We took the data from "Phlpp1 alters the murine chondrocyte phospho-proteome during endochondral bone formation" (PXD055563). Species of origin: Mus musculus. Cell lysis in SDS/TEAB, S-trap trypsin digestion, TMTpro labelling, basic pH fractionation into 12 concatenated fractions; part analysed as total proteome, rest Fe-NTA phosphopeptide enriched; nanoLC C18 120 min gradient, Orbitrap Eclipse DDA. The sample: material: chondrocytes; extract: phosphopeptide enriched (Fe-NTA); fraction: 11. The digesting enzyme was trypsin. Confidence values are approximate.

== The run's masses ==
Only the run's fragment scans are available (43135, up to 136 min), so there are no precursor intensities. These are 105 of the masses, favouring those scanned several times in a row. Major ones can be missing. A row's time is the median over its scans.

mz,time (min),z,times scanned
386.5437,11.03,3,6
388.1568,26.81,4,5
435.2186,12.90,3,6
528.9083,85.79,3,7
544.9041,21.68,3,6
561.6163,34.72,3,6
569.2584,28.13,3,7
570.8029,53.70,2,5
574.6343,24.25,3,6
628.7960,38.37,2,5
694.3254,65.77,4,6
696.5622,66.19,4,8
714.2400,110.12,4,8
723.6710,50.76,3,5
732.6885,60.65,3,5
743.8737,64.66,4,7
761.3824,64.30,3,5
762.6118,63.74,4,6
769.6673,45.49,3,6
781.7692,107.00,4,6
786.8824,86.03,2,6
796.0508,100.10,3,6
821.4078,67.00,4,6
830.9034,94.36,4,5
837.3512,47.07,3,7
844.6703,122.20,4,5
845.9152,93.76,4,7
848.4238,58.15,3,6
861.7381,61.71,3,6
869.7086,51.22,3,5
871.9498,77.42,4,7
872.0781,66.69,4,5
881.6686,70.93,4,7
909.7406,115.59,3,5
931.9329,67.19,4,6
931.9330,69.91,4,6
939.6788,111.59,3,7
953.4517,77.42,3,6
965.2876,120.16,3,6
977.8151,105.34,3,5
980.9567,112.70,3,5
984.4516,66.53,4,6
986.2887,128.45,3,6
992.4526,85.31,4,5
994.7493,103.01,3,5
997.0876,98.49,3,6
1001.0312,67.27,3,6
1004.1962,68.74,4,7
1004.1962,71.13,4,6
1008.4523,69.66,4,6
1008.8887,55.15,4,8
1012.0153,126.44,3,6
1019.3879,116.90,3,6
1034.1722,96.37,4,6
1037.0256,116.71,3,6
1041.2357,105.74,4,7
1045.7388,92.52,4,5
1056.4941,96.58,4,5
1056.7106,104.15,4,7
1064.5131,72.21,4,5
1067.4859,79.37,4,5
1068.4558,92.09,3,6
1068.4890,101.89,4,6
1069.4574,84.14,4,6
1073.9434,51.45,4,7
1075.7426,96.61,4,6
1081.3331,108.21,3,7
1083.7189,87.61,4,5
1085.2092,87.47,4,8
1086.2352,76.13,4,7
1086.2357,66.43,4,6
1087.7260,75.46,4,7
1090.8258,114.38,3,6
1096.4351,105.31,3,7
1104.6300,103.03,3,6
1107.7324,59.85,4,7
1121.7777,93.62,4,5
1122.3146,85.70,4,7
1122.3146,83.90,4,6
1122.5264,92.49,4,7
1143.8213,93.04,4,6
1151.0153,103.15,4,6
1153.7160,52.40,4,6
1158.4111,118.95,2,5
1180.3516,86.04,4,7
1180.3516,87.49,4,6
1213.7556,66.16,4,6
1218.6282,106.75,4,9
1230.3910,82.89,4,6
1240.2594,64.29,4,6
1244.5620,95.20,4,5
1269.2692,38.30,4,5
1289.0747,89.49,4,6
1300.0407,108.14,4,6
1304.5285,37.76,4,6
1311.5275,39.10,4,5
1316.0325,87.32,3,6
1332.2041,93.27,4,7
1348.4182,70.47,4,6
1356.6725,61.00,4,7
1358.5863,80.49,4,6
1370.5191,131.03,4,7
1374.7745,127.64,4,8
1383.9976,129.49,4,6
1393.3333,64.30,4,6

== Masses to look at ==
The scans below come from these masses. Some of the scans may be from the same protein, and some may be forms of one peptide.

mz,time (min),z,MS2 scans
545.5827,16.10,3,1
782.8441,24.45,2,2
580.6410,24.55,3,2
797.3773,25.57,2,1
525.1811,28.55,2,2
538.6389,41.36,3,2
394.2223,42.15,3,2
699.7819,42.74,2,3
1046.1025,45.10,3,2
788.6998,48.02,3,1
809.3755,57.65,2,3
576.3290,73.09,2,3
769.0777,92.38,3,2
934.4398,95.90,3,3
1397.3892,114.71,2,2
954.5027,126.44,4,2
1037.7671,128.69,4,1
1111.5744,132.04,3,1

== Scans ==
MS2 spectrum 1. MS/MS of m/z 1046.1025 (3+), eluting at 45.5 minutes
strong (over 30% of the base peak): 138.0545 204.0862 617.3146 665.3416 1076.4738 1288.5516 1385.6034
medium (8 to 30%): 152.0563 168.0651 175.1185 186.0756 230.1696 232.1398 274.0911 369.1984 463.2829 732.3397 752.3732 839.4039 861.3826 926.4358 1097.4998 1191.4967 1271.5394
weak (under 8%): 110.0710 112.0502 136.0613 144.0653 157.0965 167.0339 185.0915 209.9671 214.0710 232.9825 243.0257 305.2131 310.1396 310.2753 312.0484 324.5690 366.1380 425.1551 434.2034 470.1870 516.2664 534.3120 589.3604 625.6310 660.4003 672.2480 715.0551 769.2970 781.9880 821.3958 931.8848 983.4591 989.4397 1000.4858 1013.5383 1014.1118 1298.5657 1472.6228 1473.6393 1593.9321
Proposed peptide: [+304.2071]-GTSDSSSGNVS[+79.9663]EGDSPPDSQEDTFHGR - 0.60; alternatively [+304.2071]-GTSDSSSGNVSEGDS[+79.9663]PPDSQEDTFHGR - 0.40
Protein: PHD finger protein 10 (Phf10, Q9D8M7)
Ions assigned, assuming the first: 110.0710 immonium H | 157.0965 int SP-CO | 175.1185 y1+ | 185.0915 int SP | 232.1398 y2+ | 305.2131 cleaved tag | 310.1396 int PPD | 369.1984 y3+ | 463.2829 b2+ | 516.2664 y4+ | 617.3146 y5+ | 665.3416 b4+ | 672.2480 int PDSQED | 732.3397 y6+ | 752.3732 b5+ | 821.3958 b6-H2O+ | 839.4039 b6+ | 861.3826 y7+ | 926.4358 b7+ | 983.4591 b8+ | 989.4397 y8+ | 1076.4738 y9+ | 1097.4998 b9+ | 1191.4967 y10+ | 1288.5516 y11+ | 1385.6034 y12+ | 1472.6228 y13+

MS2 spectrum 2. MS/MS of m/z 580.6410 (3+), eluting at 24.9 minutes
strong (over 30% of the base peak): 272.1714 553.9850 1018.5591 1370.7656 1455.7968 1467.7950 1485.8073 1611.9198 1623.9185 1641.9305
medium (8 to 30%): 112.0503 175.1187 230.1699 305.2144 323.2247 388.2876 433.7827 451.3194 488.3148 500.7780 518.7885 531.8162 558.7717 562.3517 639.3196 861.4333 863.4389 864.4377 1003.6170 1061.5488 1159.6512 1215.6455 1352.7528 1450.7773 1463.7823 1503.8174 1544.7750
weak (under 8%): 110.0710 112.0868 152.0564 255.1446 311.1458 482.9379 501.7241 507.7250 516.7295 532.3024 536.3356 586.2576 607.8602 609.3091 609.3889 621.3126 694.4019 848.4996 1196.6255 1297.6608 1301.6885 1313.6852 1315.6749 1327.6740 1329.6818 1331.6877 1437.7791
Proposed peptide: [+304.2071]-EK[+304.2071]HPNSS[+79.9663]PR - 0.95; alternatively [+304.2071]-EK[+304.2071]HPNS[+79.9663]SPR - 0.05
Protein: AT-rich interactive domain-containing protein 4A (Arid4a, F8VPQ2)
Ions assigned, assuming the first: 110.0710 immonium H | 112.0868 immonium R-NH3 | 175.1187 y1+ | 255.1446 y2-NH3+ | 272.1714 y2+ | 305.2144 cleaved tag | 433.7827 b2++ | 607.8602 b5++ | 639.3196 y6-H3PO4+ | 1003.6170 b3+ | 1370.7656 b7-H3PO4+

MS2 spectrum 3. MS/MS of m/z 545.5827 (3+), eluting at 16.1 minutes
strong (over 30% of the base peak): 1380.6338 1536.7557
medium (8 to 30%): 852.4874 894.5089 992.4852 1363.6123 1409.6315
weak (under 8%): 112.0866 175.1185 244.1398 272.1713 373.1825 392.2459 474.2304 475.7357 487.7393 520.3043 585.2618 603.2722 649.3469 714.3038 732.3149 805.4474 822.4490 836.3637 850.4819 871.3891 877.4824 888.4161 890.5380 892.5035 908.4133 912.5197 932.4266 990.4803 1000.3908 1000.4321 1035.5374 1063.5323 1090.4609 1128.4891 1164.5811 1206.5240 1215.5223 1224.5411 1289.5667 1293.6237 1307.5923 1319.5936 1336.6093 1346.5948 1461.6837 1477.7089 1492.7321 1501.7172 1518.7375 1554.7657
Proposed peptide: [+304.2071]-SQEREETES[+79.9663]R - 0.90
Protein: AT-rich interactive domain-containing protein 4A (Arid4a, F8VPQ2)
Ions assigned: 112.0866 immonium R-NH3 | 175.1185 y1+ | 244.1398 y2-H3PO4+ | 373.1825 y3-H3PO4+ | 392.2459 b1+ | 474.2304 y4-H3PO4+ | 520.3043 b2+ | 603.2722 y5-H3PO4+ | 649.3469 b3+ | 732.3149 y6-H3PO4+ | 805.4474 b4+ | 888.4161 y7-H3PO4+ | 1035.5374 a6+ | 1063.5323 b6+ | 1164.5811 b7+ | 1293.6237 b8+

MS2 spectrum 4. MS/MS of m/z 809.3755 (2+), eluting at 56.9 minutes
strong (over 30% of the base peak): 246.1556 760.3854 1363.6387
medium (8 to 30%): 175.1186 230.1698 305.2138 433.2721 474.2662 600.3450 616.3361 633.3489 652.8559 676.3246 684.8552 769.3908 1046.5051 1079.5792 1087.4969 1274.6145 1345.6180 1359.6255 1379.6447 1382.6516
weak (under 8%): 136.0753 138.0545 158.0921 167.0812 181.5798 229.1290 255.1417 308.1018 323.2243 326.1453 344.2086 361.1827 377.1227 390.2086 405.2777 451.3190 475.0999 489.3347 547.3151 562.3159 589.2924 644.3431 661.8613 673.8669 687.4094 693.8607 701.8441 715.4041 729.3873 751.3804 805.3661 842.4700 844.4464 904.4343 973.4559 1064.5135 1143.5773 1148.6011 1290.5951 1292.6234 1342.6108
Proposed peptide: [+304.2071]-QNS[+79.9663]VESDLDAR - 0.99
Protein: Bromodomain PHD finger transcription factor (Bptf, A2A654)
Ions assigned: 158.0921 y1-NH3+ | 175.1186 y1+ | 229.1290 y2-NH3+ | 246.1556 y2+ | 305.2138 cleaved tag | 361.1827 y3+ | 405.2777 a1+ | 433.2721 b1+ | 474.2662 y4+ | 547.3151 b2+ | 589.2924 y5+ | 616.3361 b3-H3PO4+ | 676.3246 y6+ | 715.4041 b4-H3PO4+ | 760.3854 precursor-H3PO4++ | 805.3661 y7+ | 844.4464 b5-H3PO4+ | 904.4343 y8+ | 973.4559 y9-H3PO4+ | 1046.5051 b7-H3PO4+ | 1087.4969 y10-H3PO4+ | 1274.6145 b9-H3PO4+

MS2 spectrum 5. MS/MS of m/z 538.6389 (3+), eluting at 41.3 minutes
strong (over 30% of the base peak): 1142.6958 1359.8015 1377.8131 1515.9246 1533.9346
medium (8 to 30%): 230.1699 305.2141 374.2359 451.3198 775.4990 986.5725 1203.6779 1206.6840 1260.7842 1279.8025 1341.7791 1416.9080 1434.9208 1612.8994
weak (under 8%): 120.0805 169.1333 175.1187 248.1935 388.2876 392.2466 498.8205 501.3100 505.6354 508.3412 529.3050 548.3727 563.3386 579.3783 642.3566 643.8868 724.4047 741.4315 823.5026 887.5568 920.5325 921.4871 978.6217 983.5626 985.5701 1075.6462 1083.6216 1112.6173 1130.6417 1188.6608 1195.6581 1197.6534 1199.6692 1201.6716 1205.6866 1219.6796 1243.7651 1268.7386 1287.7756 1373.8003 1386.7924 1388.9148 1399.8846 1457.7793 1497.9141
Proposed peptide: [+304.2071]-S[+79.9663]PGGRPVQK[+304.2071] - 0.90
Protein: Mitochondrial fission regulator 2 (Mtfr2, Q8VED8)
Ions assigned: 305.2141 cleaved tag | 451.3198 y1+ | 563.3386 y8-NH3++ | 579.3783 y2+ | 741.4315 b5-H3PO4+ | 775.4990 y4+ | 1142.6958 y8+

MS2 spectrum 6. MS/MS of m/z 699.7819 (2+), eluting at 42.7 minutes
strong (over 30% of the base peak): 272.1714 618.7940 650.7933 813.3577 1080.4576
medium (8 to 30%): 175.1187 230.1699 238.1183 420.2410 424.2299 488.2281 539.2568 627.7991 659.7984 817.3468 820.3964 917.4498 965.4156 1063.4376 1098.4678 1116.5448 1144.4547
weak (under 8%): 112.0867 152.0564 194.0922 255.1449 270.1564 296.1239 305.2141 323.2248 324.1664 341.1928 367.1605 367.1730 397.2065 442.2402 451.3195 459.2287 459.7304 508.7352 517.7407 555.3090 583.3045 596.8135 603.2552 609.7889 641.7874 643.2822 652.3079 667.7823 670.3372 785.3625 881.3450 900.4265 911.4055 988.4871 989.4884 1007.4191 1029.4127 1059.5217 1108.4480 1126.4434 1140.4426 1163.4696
Proposed peptide: [+304.2071]-DYDDM[+15.9949]S[+79.9663]PR - 0.99
Protein: Heterogeneous nuclear ribonucleoprotein K (Hnrnpk, P61979)
Ions assigned: 112.0867 immonium R-NH3 | 175.1187 y1+ | 255.1449 y2-NH3+ | 272.1714 y2+ | 305.2141 cleaved tag | 341.1928 y3-H3PO4+ | 420.2410 b1+ | 488.2281 y4-H3PO4+ | 555.3090 a2+ | 583.3045 b2+ | 603.2552 y5-H3PO4+ | 650.7933 precursor-H3PO4++ | 667.7823 precursor-CH4SO++ | 670.3372 a3+ | 785.3625 a4+ | 813.3577 b4+ | 881.3450 y7-H3PO4+ | 1029.4127 b6-H3PO4+

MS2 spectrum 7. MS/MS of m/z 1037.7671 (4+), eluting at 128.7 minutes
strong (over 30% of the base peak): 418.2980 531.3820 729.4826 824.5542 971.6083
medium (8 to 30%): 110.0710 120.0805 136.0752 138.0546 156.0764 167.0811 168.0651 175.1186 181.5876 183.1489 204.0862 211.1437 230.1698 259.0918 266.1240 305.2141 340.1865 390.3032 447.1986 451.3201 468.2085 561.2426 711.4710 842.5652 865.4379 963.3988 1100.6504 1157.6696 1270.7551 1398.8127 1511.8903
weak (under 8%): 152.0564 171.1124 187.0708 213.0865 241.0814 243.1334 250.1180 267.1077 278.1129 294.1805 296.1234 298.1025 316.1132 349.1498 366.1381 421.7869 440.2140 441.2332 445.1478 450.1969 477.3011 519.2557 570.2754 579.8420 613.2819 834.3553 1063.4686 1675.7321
Proposed peptide: [+304.2071]-IIPTLEEGLQLPS[+79.9663]PTATSQLPLESDAVEC[+57.0215]LNYQH - 0.45; alternatively [+304.2071]-IIPTLEEGLQLPSPTATSQLPLES[+79.9663]DAVEC[+57.0215]LNYQH - 0.25; alternatively [+304.2071]-IIPTLEEGLQLPSPTATS[+79.9663]QLPLESDAVEC[+57.0215]LNYQH - 0.10; alternatively [+304.2071]-IIPTLEEGLQLPSPT[+79.9663]ATSQLPLESDAVEC[+57.0215]LNYQH - 0.05
Protein: Heterogeneous nuclear ribonucleoprotein K (Hnrnpk, P61979)
Ions assigned, assuming the first: 110.0710 immonium H | 136.0752 immonium Y | 156.0764 y1+ | 171.1124 int GL | 183.1489 int IP-CO | 187.0708 int EG | 211.1437 int IP | 241.0814 int EE-H2O | 243.1334 int LE | 250.1180 int NY-CO | 259.0918 int EE | 266.1240 y2-H2O+ | 267.1077 y2-NH3+ | 278.1129 int NY | 298.1025 int EEG-H2O | 305.2141 cleaved tag | 316.1132 int EEG | 340.1865 int PLE | 390.3032 a1+ | 418.2980 b1+ | 441.2332 int PTLE | 447.1986 y3+ | 519.2557 int LNYQ | 531.3820 b2+ | 561.2426 y4+ | 570.2754 int PTLEE | 613.2819 int PLESDA | 711.4710 b4-H2O+ | 729.4826 b4+ | 824.5542 b5-H2O+ | 834.3553 y6+ | 842.5652 b5+ | 963.3988 y7+ | 971.6083 b6+ | 1100.6504 b7+ | 1157.6696 b8+ | 1270.7551 b9+ | 1398.8127 b10+ | 1511.8903 b11+

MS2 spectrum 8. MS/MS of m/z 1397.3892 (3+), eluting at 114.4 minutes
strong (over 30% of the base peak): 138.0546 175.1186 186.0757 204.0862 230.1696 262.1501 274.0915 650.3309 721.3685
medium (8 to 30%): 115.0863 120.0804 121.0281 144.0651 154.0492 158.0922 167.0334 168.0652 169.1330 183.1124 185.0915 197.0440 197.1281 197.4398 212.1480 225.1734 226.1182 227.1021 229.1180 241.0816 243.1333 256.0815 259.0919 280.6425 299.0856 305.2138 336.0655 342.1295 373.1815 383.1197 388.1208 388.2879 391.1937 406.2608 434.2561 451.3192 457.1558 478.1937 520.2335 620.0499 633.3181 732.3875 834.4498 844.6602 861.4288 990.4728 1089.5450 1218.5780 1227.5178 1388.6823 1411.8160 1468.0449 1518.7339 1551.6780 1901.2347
Proposed peptide: unknown

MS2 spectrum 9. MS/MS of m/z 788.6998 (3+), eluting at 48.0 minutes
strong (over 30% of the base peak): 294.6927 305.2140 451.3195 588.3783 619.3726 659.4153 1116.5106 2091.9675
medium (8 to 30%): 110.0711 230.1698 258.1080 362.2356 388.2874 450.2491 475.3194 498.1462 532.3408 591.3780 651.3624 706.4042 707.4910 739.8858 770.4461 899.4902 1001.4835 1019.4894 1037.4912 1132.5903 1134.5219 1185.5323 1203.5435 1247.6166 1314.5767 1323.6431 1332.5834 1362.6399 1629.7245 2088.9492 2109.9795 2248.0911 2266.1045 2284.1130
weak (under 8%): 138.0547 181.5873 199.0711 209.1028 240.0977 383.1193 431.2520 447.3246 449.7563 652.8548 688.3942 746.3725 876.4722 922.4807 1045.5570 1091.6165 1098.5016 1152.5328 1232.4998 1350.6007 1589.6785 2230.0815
Proposed peptide: [+304.2071]-GLGSST[+79.9663]DDDSEQEAHK[+304.2071] - 0.90; alternatively [+304.2071]-GLGSS[+79.9663]TDDDSEQEAHK[+304.2071] - 0.05
Protein: Rho GTPase-activating protein 23 (Arhgap23, Q69ZH9)
Ions assigned, assuming the first: 110.0711 immonium H | 209.1028 int AH | 240.0977 int EQ-H2O | 258.1080 int EQ | 294.6927 y2++ | 305.2140 cleaved tag | 362.2356 b1+ | 447.3246 a2+ | 449.7563 y5-H2O++ | 450.2491 y5-NH3++ | 451.3195 y1+ | 475.3194 b2+ | 532.3408 b3+ | 588.3783 y2+ | 591.3780 a4+ | 619.3726 b4+ | 659.4153 y3+ | 688.3942 b5-H2O+ | 706.4042 b5+ | 770.4461 y4-H2O+ | 899.4902 y5-NH3+ | 1019.4894 b8-H3PO4+ | 1045.5570 y6+ | 1132.5903 y7+ | 1134.5219 b9-H3PO4+ | 1232.4998 b9+ | 1247.6166 y8+ | 1350.6007 b11-H3PO4+ | 1362.6399 y9+

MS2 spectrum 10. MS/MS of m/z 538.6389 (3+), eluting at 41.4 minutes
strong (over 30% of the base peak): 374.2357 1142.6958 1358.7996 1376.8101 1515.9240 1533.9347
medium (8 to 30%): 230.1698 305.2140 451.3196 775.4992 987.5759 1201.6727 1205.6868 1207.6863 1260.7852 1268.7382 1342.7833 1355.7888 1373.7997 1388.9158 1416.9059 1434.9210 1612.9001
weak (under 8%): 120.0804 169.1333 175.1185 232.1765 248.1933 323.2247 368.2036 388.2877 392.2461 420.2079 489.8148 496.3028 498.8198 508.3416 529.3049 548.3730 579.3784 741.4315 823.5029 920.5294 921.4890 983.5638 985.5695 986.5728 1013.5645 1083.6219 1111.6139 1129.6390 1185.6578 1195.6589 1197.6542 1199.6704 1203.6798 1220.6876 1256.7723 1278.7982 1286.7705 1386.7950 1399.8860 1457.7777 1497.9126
Same precursor as scan 5 and at about the same time. The peaks in common include that scan's y1+, y2+, y4+ and y8+.
Proposed peptide: [+304.2071]-S[+79.9663]PGGRPVQK[+304.2071] - 0.90
Protein: Mitochondrial fission regulator 2 (Mtfr2, Q8VED8)
Ions assigned: 305.2140 cleaved tag | 420.2079 b5++ | 451.3196 y1+ | 579.3784 y2+ | 741.4315 b5-H3PO4+ | 775.4992 y4+ | 1142.6958 y8+

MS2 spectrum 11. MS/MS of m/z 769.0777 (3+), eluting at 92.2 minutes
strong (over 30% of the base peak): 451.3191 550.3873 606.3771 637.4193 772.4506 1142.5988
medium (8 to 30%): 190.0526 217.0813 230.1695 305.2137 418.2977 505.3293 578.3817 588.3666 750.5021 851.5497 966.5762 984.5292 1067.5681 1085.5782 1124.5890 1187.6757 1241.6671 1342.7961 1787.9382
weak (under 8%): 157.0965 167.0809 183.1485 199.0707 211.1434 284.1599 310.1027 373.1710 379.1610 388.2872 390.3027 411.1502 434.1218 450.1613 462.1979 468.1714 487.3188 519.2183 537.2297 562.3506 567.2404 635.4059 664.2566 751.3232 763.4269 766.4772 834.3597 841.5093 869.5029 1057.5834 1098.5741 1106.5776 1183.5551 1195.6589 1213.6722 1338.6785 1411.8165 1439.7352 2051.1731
Proposed peptide: [+304.2071]-LSTPS[+79.9663]PDTGVDTISVK[+304.2071] - 0.98
Protein: Bromodomain PHD finger transcription factor (Bptf, A2A654)
Ions assigned: 157.0965 int GV | 199.0707 int DT-H2O | 217.0813 int DT | 305.2137 cleaved tag | 373.1710 int DTGV | 390.3027 a1+ | 418.2977 b1+ | 451.3191 y1+ | 487.3188 b2-H2O+ | 505.3293 b2+ | 550.3873 y2+ | 578.3817 a3+ | 588.3666 b3-H2O+ | 606.3771 b3+ | 637.4193 y3+ | 750.5021 y4+ | 772.4506 b5-H3PO4+ | 851.5497 y5+ | 869.5029 b6-H3PO4+ | 966.5762 y6+ | 984.5292 b7-H3PO4+ | 1085.5782 b8-H3PO4+ | 1142.5988 b9-H3PO4+ | 1183.5551 b8+ | 1241.6671 b10-H3PO4+

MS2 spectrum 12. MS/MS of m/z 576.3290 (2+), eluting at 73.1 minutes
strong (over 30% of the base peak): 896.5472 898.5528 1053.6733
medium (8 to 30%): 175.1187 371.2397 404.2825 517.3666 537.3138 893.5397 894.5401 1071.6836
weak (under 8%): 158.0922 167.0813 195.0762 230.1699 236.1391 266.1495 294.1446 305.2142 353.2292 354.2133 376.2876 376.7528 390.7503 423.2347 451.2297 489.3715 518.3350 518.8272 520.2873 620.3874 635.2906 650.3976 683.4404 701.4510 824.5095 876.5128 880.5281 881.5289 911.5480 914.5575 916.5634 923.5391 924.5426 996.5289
Proposed peptide: [+304.2071]-VIPS[+79.9663]PVR - 0.99
Protein: Bromodomain PHD finger transcription factor (Bptf, A2A654)
Ions assigned: 158.0922 y1-NH3+ | 175.1187 y1+ | 305.2142 cleaved tag | 353.2292 y3-H2O+ | 354.2133 y3-NH3+ | 371.2397 y3+ | 376.2876 a1+ | 404.2825 b1+ | 489.3715 a2+ | 517.3666 b2+ | 537.3138 y5-H3PO4+ | 635.2906 y5+ | 650.3976 y6-H3PO4+ | 683.4404 b4-H3PO4+

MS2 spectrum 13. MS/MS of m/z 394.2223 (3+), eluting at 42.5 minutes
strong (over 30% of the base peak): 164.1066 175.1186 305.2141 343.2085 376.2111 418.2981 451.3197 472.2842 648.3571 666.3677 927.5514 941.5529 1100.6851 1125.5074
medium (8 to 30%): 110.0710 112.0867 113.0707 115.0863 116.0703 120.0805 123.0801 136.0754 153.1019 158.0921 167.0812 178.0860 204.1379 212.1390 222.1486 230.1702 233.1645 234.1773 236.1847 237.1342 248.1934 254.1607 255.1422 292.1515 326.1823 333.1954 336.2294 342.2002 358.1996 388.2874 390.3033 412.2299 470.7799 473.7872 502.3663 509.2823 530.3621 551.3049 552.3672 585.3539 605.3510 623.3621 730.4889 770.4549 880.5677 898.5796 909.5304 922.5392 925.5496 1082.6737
Proposed peptide: [+304.2071]-LPRS[+79.9663]PAR - 0.90
Protein: AT-rich interactive domain-containing protein 4A (Arid4a, F8VPQ2) (or a close relative)
Ions assigned: 112.0867 immonium R-NH3 | 158.0921 y1-NH3+ | 175.1186 y1+ | 305.2141 cleaved tag | 326.1823 y3-NH3+ | 333.1954 y6-H3PO4++ | 336.2294 b3++ | 343.2085 y3+ | 390.3033 a1+ | 412.2299 y4-H3PO4+ | 418.2981 b1+

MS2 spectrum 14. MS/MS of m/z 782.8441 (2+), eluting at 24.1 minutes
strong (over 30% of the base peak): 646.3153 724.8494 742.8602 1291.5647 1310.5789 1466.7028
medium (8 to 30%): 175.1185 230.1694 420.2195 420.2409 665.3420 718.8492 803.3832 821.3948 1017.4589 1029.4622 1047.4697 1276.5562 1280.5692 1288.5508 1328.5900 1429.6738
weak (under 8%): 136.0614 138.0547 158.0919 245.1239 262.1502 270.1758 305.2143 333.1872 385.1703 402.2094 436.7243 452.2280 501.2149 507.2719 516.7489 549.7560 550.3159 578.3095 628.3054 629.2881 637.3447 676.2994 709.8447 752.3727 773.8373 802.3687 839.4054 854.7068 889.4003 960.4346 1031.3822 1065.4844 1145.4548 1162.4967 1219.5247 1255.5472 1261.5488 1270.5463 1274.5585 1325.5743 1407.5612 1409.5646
Proposed peptide: [+304.2071]-DSASSS[+79.9663]PESASR - 0.98
Protein: Transcription cofactor vestigial-like protein 4 (Vgll4, Q80V24)
Ions assigned: 158.0919 y1-NH3+ | 175.1185 y1+ | 245.1239 y2-NH3+ | 262.1502 y2+ | 305.2143 cleaved tag | 333.1872 y3+ | 385.1703 int PESA | 402.2094 y4-H2O+ | 420.2195 y4+ | 420.2409 b1+ | 507.2719 b2+ | 550.3159 a3+ | 578.3095 b3+ | 628.3054 y6-H2O+ | 629.2881 y6-NH3+ | 637.3447 a4+ | 646.3153 y6+ | 665.3420 b4+ | 752.3727 b5+ | 773.8373 precursor-H2O++ | 802.3687 y8-H3PO4+ | 821.3948 b6-H3PO4+ | 889.4003 y9-H3PO4+ | 960.4346 y10-H3PO4+ | 1047.4697 y11-H3PO4+ | 1145.4548 b8+

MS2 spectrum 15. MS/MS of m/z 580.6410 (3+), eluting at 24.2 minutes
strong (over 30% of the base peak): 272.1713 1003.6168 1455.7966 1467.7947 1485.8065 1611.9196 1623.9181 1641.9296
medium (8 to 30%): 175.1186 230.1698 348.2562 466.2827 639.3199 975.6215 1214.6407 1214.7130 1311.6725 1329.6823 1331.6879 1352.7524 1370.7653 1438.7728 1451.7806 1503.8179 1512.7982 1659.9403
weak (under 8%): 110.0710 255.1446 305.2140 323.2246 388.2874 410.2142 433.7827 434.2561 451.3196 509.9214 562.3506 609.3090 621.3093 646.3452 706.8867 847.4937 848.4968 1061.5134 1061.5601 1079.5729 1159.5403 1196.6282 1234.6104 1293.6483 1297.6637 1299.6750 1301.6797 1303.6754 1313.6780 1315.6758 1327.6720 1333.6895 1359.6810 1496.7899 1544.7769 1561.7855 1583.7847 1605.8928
Same precursor as scan 2. Shared peaks include that scan's b2++, b3+, y1+ and y2+.
Proposed peptide: [+304.2071]-EK[+304.2071]HPNSS[+79.9663]PR - 0.95
Protein: AT-rich interactive domain-containing protein 4A (Arid4a, F8VPQ2)
Ions assigned: 110.0710 immonium H | 175.1186 y1+ | 255.1446 y2-NH3+ | 272.1713 y2+ | 305.2140 cleaved tag | 433.7827 b2++ | 434.2561 b1+ | 639.3199 y6-H3PO4+ | 975.6215 a3+ | 1003.6168 b3+ | 1214.7130 b5+ | 1370.7653 b7-H3PO4+

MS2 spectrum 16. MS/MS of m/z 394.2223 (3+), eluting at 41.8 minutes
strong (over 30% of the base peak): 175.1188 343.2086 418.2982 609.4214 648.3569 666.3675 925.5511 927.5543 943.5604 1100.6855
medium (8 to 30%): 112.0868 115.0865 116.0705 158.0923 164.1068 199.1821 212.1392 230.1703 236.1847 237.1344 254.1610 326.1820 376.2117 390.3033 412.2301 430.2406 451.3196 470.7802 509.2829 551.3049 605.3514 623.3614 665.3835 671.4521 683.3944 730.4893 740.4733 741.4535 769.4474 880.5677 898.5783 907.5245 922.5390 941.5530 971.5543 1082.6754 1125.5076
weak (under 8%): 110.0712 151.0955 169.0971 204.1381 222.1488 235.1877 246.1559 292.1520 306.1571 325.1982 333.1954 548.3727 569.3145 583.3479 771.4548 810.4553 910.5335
Same precursor as scan 13. The peaks in common include scan 13's b1+, y1+ and y3+.
Proposed peptide: [+304.2071]-LPRS[+79.9663]PAR - 0.99
Protein: AT-rich interactive domain-containing protein 4A (Arid4a, F8VPQ2) (or a close relative)
Ions assigned: 112.0868 immonium R-NH3 | 158.0923 y1-NH3+ | 175.1188 y1+ | 246.1559 y2+ | 325.1982 y3-H2O+ | 326.1820 y3-NH3+ | 333.1954 y6-H3PO4++ | 343.2086 y3+ | 390.3033 a1+ | 412.2301 y4-H3PO4+ | 418.2982 b1+ | 665.3835 y6-H3PO4+ | 671.4521 b3+ | 740.4733 b4-H3PO4+

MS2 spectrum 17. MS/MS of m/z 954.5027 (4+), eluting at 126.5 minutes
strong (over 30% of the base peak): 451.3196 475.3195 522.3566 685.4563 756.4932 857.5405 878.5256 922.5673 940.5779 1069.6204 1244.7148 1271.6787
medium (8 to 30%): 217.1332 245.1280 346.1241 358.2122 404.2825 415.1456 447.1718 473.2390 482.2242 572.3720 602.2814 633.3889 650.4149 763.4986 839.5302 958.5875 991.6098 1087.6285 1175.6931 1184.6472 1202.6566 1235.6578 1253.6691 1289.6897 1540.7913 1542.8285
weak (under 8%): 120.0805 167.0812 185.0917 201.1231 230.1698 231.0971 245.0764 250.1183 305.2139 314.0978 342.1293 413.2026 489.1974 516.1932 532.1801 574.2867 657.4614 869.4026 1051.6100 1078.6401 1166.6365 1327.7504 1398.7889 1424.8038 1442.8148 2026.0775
Proposed peptide: [+304.2071]-VAPLATTEDSLASIPFIDEPTS[+79.9663]PSIDLQAK[+304.2071] - 0.95
Protein: Rho GTPase-activating protein 23 (Arhgap23, Q69ZH9)
Ions assigned: 120.0805 immonium F | 167.0812 int PS-H2O | 185.0917 int PS | 201.1231 int SL | 217.1332 int PF-CO | 231.0971 int TE | 245.0764 int ED | 245.1280 int PF | 305.2139 cleaved tag | 342.1293 int DEP | 346.1241 int TED | 358.2122 int IPF | 404.2825 b1+ | 413.2026 int PSID | 447.1718 int TTED | 451.3196 y1+ | 473.2390 int PFID | 475.3195 b2+ | 522.3566 y2+ | 572.3720 b3+ | 602.2814 int PFIDE | 633.3889 y3-NH3+ | 650.4149 y3+ | 657.4614 a4+ | 685.4563 b4+ | 756.4932 b5+ | 763.4986 y4+ | 839.5302 b6-H2O+ | 857.5405 b6+ | 878.5256 y5+ | 940.5779 b7-H2O+ | 958.5875 b7+ | 991.6098 y6+ | 1069.6204 b8-H2O+ | 1078.6401 y7+ | 1087.6285 b8+ | 1175.6931 y8+ | 1184.6472 b9-H2O+ | 1202.6566 b9+ | 1244.7148 y9-H3PO4+ | 1271.6787 b10-H2O+ | 1289.6897 b10+ | 1442.8148 y11-H3PO4+ | 1540.7913 y11+ | 1542.8285 b13-H2O+

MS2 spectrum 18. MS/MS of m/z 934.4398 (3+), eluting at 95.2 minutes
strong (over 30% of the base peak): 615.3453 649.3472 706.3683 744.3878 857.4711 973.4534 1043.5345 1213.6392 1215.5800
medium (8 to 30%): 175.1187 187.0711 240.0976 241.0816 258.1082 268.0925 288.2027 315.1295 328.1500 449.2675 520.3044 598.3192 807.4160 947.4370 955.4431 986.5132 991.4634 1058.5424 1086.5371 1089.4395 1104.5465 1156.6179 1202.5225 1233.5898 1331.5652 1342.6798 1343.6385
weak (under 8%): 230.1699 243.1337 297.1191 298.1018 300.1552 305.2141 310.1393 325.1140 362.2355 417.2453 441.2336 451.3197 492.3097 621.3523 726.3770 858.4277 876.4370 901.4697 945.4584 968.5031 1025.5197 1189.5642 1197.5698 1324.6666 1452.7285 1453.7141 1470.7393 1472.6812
Proposed peptide: [+304.2071]-GSAEGTS[+79.9663]DLEQEGLGEIEPTEIR - 0.98
Protein: PHD and RING finger domain-containing protein 1 (Phrf1, A6H619)
Ions assigned: 175.1187 y1+ | 187.0711 int EG | 240.0976 int EQ-H2O | 243.1337 int LE | 258.1082 int EQ | 288.2027 y2+ | 297.1191 int QEG-H2O | 300.1552 int EGL | 305.2141 cleaved tag | 310.1393 int EPT-H2O | 315.1295 int QEG | 328.1500 int EPT | 362.2355 b1+ | 417.2453 y3+ | 441.2336 int IEPT | 449.2675 b2+ | 492.3097 a3+ | 520.3044 b3+ | 598.3192 y5-NH3+ | 615.3453 y5+ | 621.3523 a4+ | 649.3472 b4+ | 706.3683 b5+ | 726.3770 y6-H2O+ | 744.3878 y6+ | 807.4160 b6+ | 857.4711 y7+ | 876.4370 b7-H3PO4+ | 968.5031 y8-H2O+ | 986.5132 y8+ | 991.4634 b8-H3PO4+ | 1025.5197 y9-H2O+ | 1043.5345 y9+ | 1089.4395 b8+ | 1104.5465 b9-H3PO4+ | 1156.6179 y10+ | 1202.5225 b9+ | 1213.6392 y11+ | 1233.5898 b10-H3PO4+ | 1324.6666 y12-H2O+ | 1331.5652 b10+ | 1342.6798 y12+ | 1452.7285 y13-H2O+ | 1453.7141 y13-NH3+ | 1470.7393 y13+

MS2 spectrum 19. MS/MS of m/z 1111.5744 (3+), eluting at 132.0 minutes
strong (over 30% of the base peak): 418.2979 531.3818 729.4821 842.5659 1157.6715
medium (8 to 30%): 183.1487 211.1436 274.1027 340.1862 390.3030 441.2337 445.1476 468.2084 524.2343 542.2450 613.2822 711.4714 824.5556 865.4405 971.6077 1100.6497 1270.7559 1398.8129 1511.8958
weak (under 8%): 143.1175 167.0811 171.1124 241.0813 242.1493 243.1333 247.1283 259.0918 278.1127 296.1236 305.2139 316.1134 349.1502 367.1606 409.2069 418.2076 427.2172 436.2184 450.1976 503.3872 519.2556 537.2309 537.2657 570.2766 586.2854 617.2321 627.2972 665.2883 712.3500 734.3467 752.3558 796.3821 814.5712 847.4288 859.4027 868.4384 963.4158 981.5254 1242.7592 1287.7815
Proposed peptide: [+304.2071]-IIPTLEEGLQLPS[+79.9663]PTATSQLPLESDAVE - 0.55; alternatively [+304.2071]-IIPTLEEGLQLPSPTATS[+79.9663]QLPLESDAVE - 0.15; alternatively [+304.2071]-IIPTLEEGLQLPSPTAT[+79.9663]SQLPLESDAVE - 0.10; alternatively [+304.2071]-IIPTLEEGLQLPSPT[+79.9663]ATSQLPLESDAVE - 0.05
Protein: Heterogeneous nuclear ribonucleoprotein K (Hnrnpk, P61979)
Ions assigned, assuming the first: 143.1175 int GL-CO | 171.1124 int GL | 183.1487 int IP-CO | 211.1436 int IP | 241.0813 int EE-H2O | 242.1493 int LQ | 243.1333 int LE | 247.1283 y2+ | 259.0918 int EE | 274.1027 int SDA | 305.2139 cleaved tag | 316.1134 int EEG | 340.1862 int PLE | 390.3030 a1+ | 418.2979 b1+ | 427.2172 int PLES | 441.2337 int PTLE | 503.3872 a2+ | 531.3818 b2+ | 542.2450 int PLESD | 570.2766 int PTLEE | 586.2854 int PTATSQ | 613.2822 int PLESDA | 627.2972 int PTLEEG | 711.4714 b4-H2O+ | 729.4821 b4+ | 814.5712 a5+ | 824.5556 b5-H2O+ | 842.5659 b5+ | 859.4027 y8+ | 971.6077 b6+ | 1100.6497 b7+ | 1157.6715 b8+ | 1242.7592 a9+ | 1270.7559 b9+ | 1398.8129 b10+ | 1511.8958 b11+

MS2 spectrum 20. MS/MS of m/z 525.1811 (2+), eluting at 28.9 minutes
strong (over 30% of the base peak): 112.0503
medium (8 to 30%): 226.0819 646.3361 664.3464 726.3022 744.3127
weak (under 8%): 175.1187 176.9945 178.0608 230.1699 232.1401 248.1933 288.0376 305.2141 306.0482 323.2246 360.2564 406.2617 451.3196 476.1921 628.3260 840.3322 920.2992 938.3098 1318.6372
Proposed peptide: [+42.0106]-S[+79.9663]NS[+79.9663]RNNR - 0.55
Protein: E3 ubiquitin-protein ligase MIB1 (Mib1, Q80SY4), if the peptide is right
Ions assigned: 175.1187 y1+ | 226.0819 b2-H3PO4+ | 306.0482 b2-H2O+ | 476.1921 precursor-H3PO4++ | 628.3260 y5-H3PO4+ | 726.3022 y5+ | 840.3322 y6+

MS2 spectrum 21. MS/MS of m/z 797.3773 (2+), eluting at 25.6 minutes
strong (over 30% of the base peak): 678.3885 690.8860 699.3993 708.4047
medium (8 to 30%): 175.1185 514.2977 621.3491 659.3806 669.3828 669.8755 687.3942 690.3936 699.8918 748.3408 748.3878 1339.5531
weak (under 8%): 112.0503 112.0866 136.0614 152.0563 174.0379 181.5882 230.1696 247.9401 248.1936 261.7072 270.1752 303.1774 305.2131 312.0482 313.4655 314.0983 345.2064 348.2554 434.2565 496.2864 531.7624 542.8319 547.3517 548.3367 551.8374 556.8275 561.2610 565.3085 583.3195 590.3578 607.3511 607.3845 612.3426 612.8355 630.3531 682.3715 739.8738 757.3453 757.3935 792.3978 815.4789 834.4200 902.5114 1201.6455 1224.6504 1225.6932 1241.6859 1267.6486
Proposed peptide: [+304.2071]-ERS[+79.9663]RS[+79.9663]PIER - 0.90
Protein: Transcription cofactor vestigial-like protein 4 (Vgll4, Q80V24)
Ions assigned: 112.0866 immonium R-NH3 | 175.1185 y1+ | 305.2131 cleaved tag | 434.2565 b1+ | 496.2864 y4-H2O+ | 514.2977 y4+ | 531.7624 y8-H3PO4++ | 583.3195 y5-H3PO4+ | 590.3578 b2+ | 659.3806 b3-H3PO4+ | 748.3878 precursor-H3PO4++ | 815.4789 b4-H3PO4+

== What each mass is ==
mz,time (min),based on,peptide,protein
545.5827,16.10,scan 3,[+304.2071]-SQEREETES[+79.9663]R,Arid4a
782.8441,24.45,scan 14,[+304.2071]-DSASSS[+79.9663]PESASR,Vgll4
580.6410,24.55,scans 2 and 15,[+304.2071]-EK[+304.2071]HPNSS[+79.9663]PR,Arid4a
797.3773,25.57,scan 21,[+304.2071]-ERS[+79.9663]RS[+79.9663]PIER,Vgll4
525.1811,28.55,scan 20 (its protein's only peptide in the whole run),[+42.0106]-S[+79.9663]NS[+79.9663]RNNR (uncertain),"Mib1, if the peptide is right (rests on one peptide)"
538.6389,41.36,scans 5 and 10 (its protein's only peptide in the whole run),[+304.2071]-S[+79.9663]PGGRPVQK[+304.2071],Mtfr2 (rests on one peptide)
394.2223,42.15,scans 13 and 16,[+304.2071]-LPRS[+79.9663]PAR,Arid4a (or a close relative)
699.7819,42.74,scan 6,[+304.2071]-DYDDM[+15.9949]S[+79.9663]PR,Hnrnpk
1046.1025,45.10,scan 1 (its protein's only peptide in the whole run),[+304.2071]-GTSDSSSGNVS[+79.9663]EGDSPPDSQEDTFHGR (site uncertain),Phf10 (rests on one peptide)
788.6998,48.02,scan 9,[+304.2071]-GLGSST[+79.9663]DDDSEQEAHK[+304.2071] (site uncertain),Arhgap23
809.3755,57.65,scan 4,[+304.2071]-QNS[+79.9663]VESDLDAR,Bptf
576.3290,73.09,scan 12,[+304.2071]-VIPS[+79.9663]PVR,Bptf
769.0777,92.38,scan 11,[+304.2071]-LSTPS[+79.9663]PDTGVDTISVK[+304.2071],Bptf
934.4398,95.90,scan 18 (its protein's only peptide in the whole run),[+304.2071]-GSAEGTS[+79.9663]DLEQEGLGEIEPTEIR,Phrf1 (rests on one peptide)
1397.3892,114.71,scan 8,not assigned,-
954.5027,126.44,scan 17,[+304.2071]-VAPLATTEDSLASIPFIDEPTS[+79.9663]PSIDLQAK[+304.2071],Arhgap23
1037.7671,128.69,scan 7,[+304.2071]-IIPTLEEGLQLPS[+79.9663]PTATSQLPLESDAVEC[+57.0215]LNYQH (site uncertain),Hnrnpk
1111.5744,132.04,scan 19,[+304.2071]-IIPTLEEGLQLPS[+79.9663]PTATSQLPLESDAVE (site uncertain),Hnrnpk

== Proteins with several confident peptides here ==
- Scans 2, 3, 13, 15 and 16: 3 peptides of AT-rich interactive domain-containing protein 4A (Arid4a, F8VPQ2). These scans cover residues 552-561, 1141-1147 and 1162-1170 of its 1261 residues. 1 of the peptides could also come from a close relative.
- Scans 4, 11 and 12: 3 peptides of Bromodomain PHD finger transcription factor (Bptf, A2A654). These scans cover residues 1310-1320, 1671-1677 and 1762-1777 of its 3036 residues.
- Scans 6, 7 and 19: 3 peptides of Heterogeneous nuclear ribonucleoprotein K (Hnrnpk, P61979). These scans cover residues 104-137 and 279-286 of its 463 residues.
- Scans 9 and 17: 2 peptides of Rho GTPase-activating protein 23 (Arhgap23, Q69ZH9). These scans cover residues 529-558 and 1180-1195 of its 1483 residues.
- Scans 14 and 21: 2 peptides of Transcription cofactor vestigial-like protein 4 (Vgll4, Q80V24). These scans cover residues 105-113 and 254-265 of its 287 residues.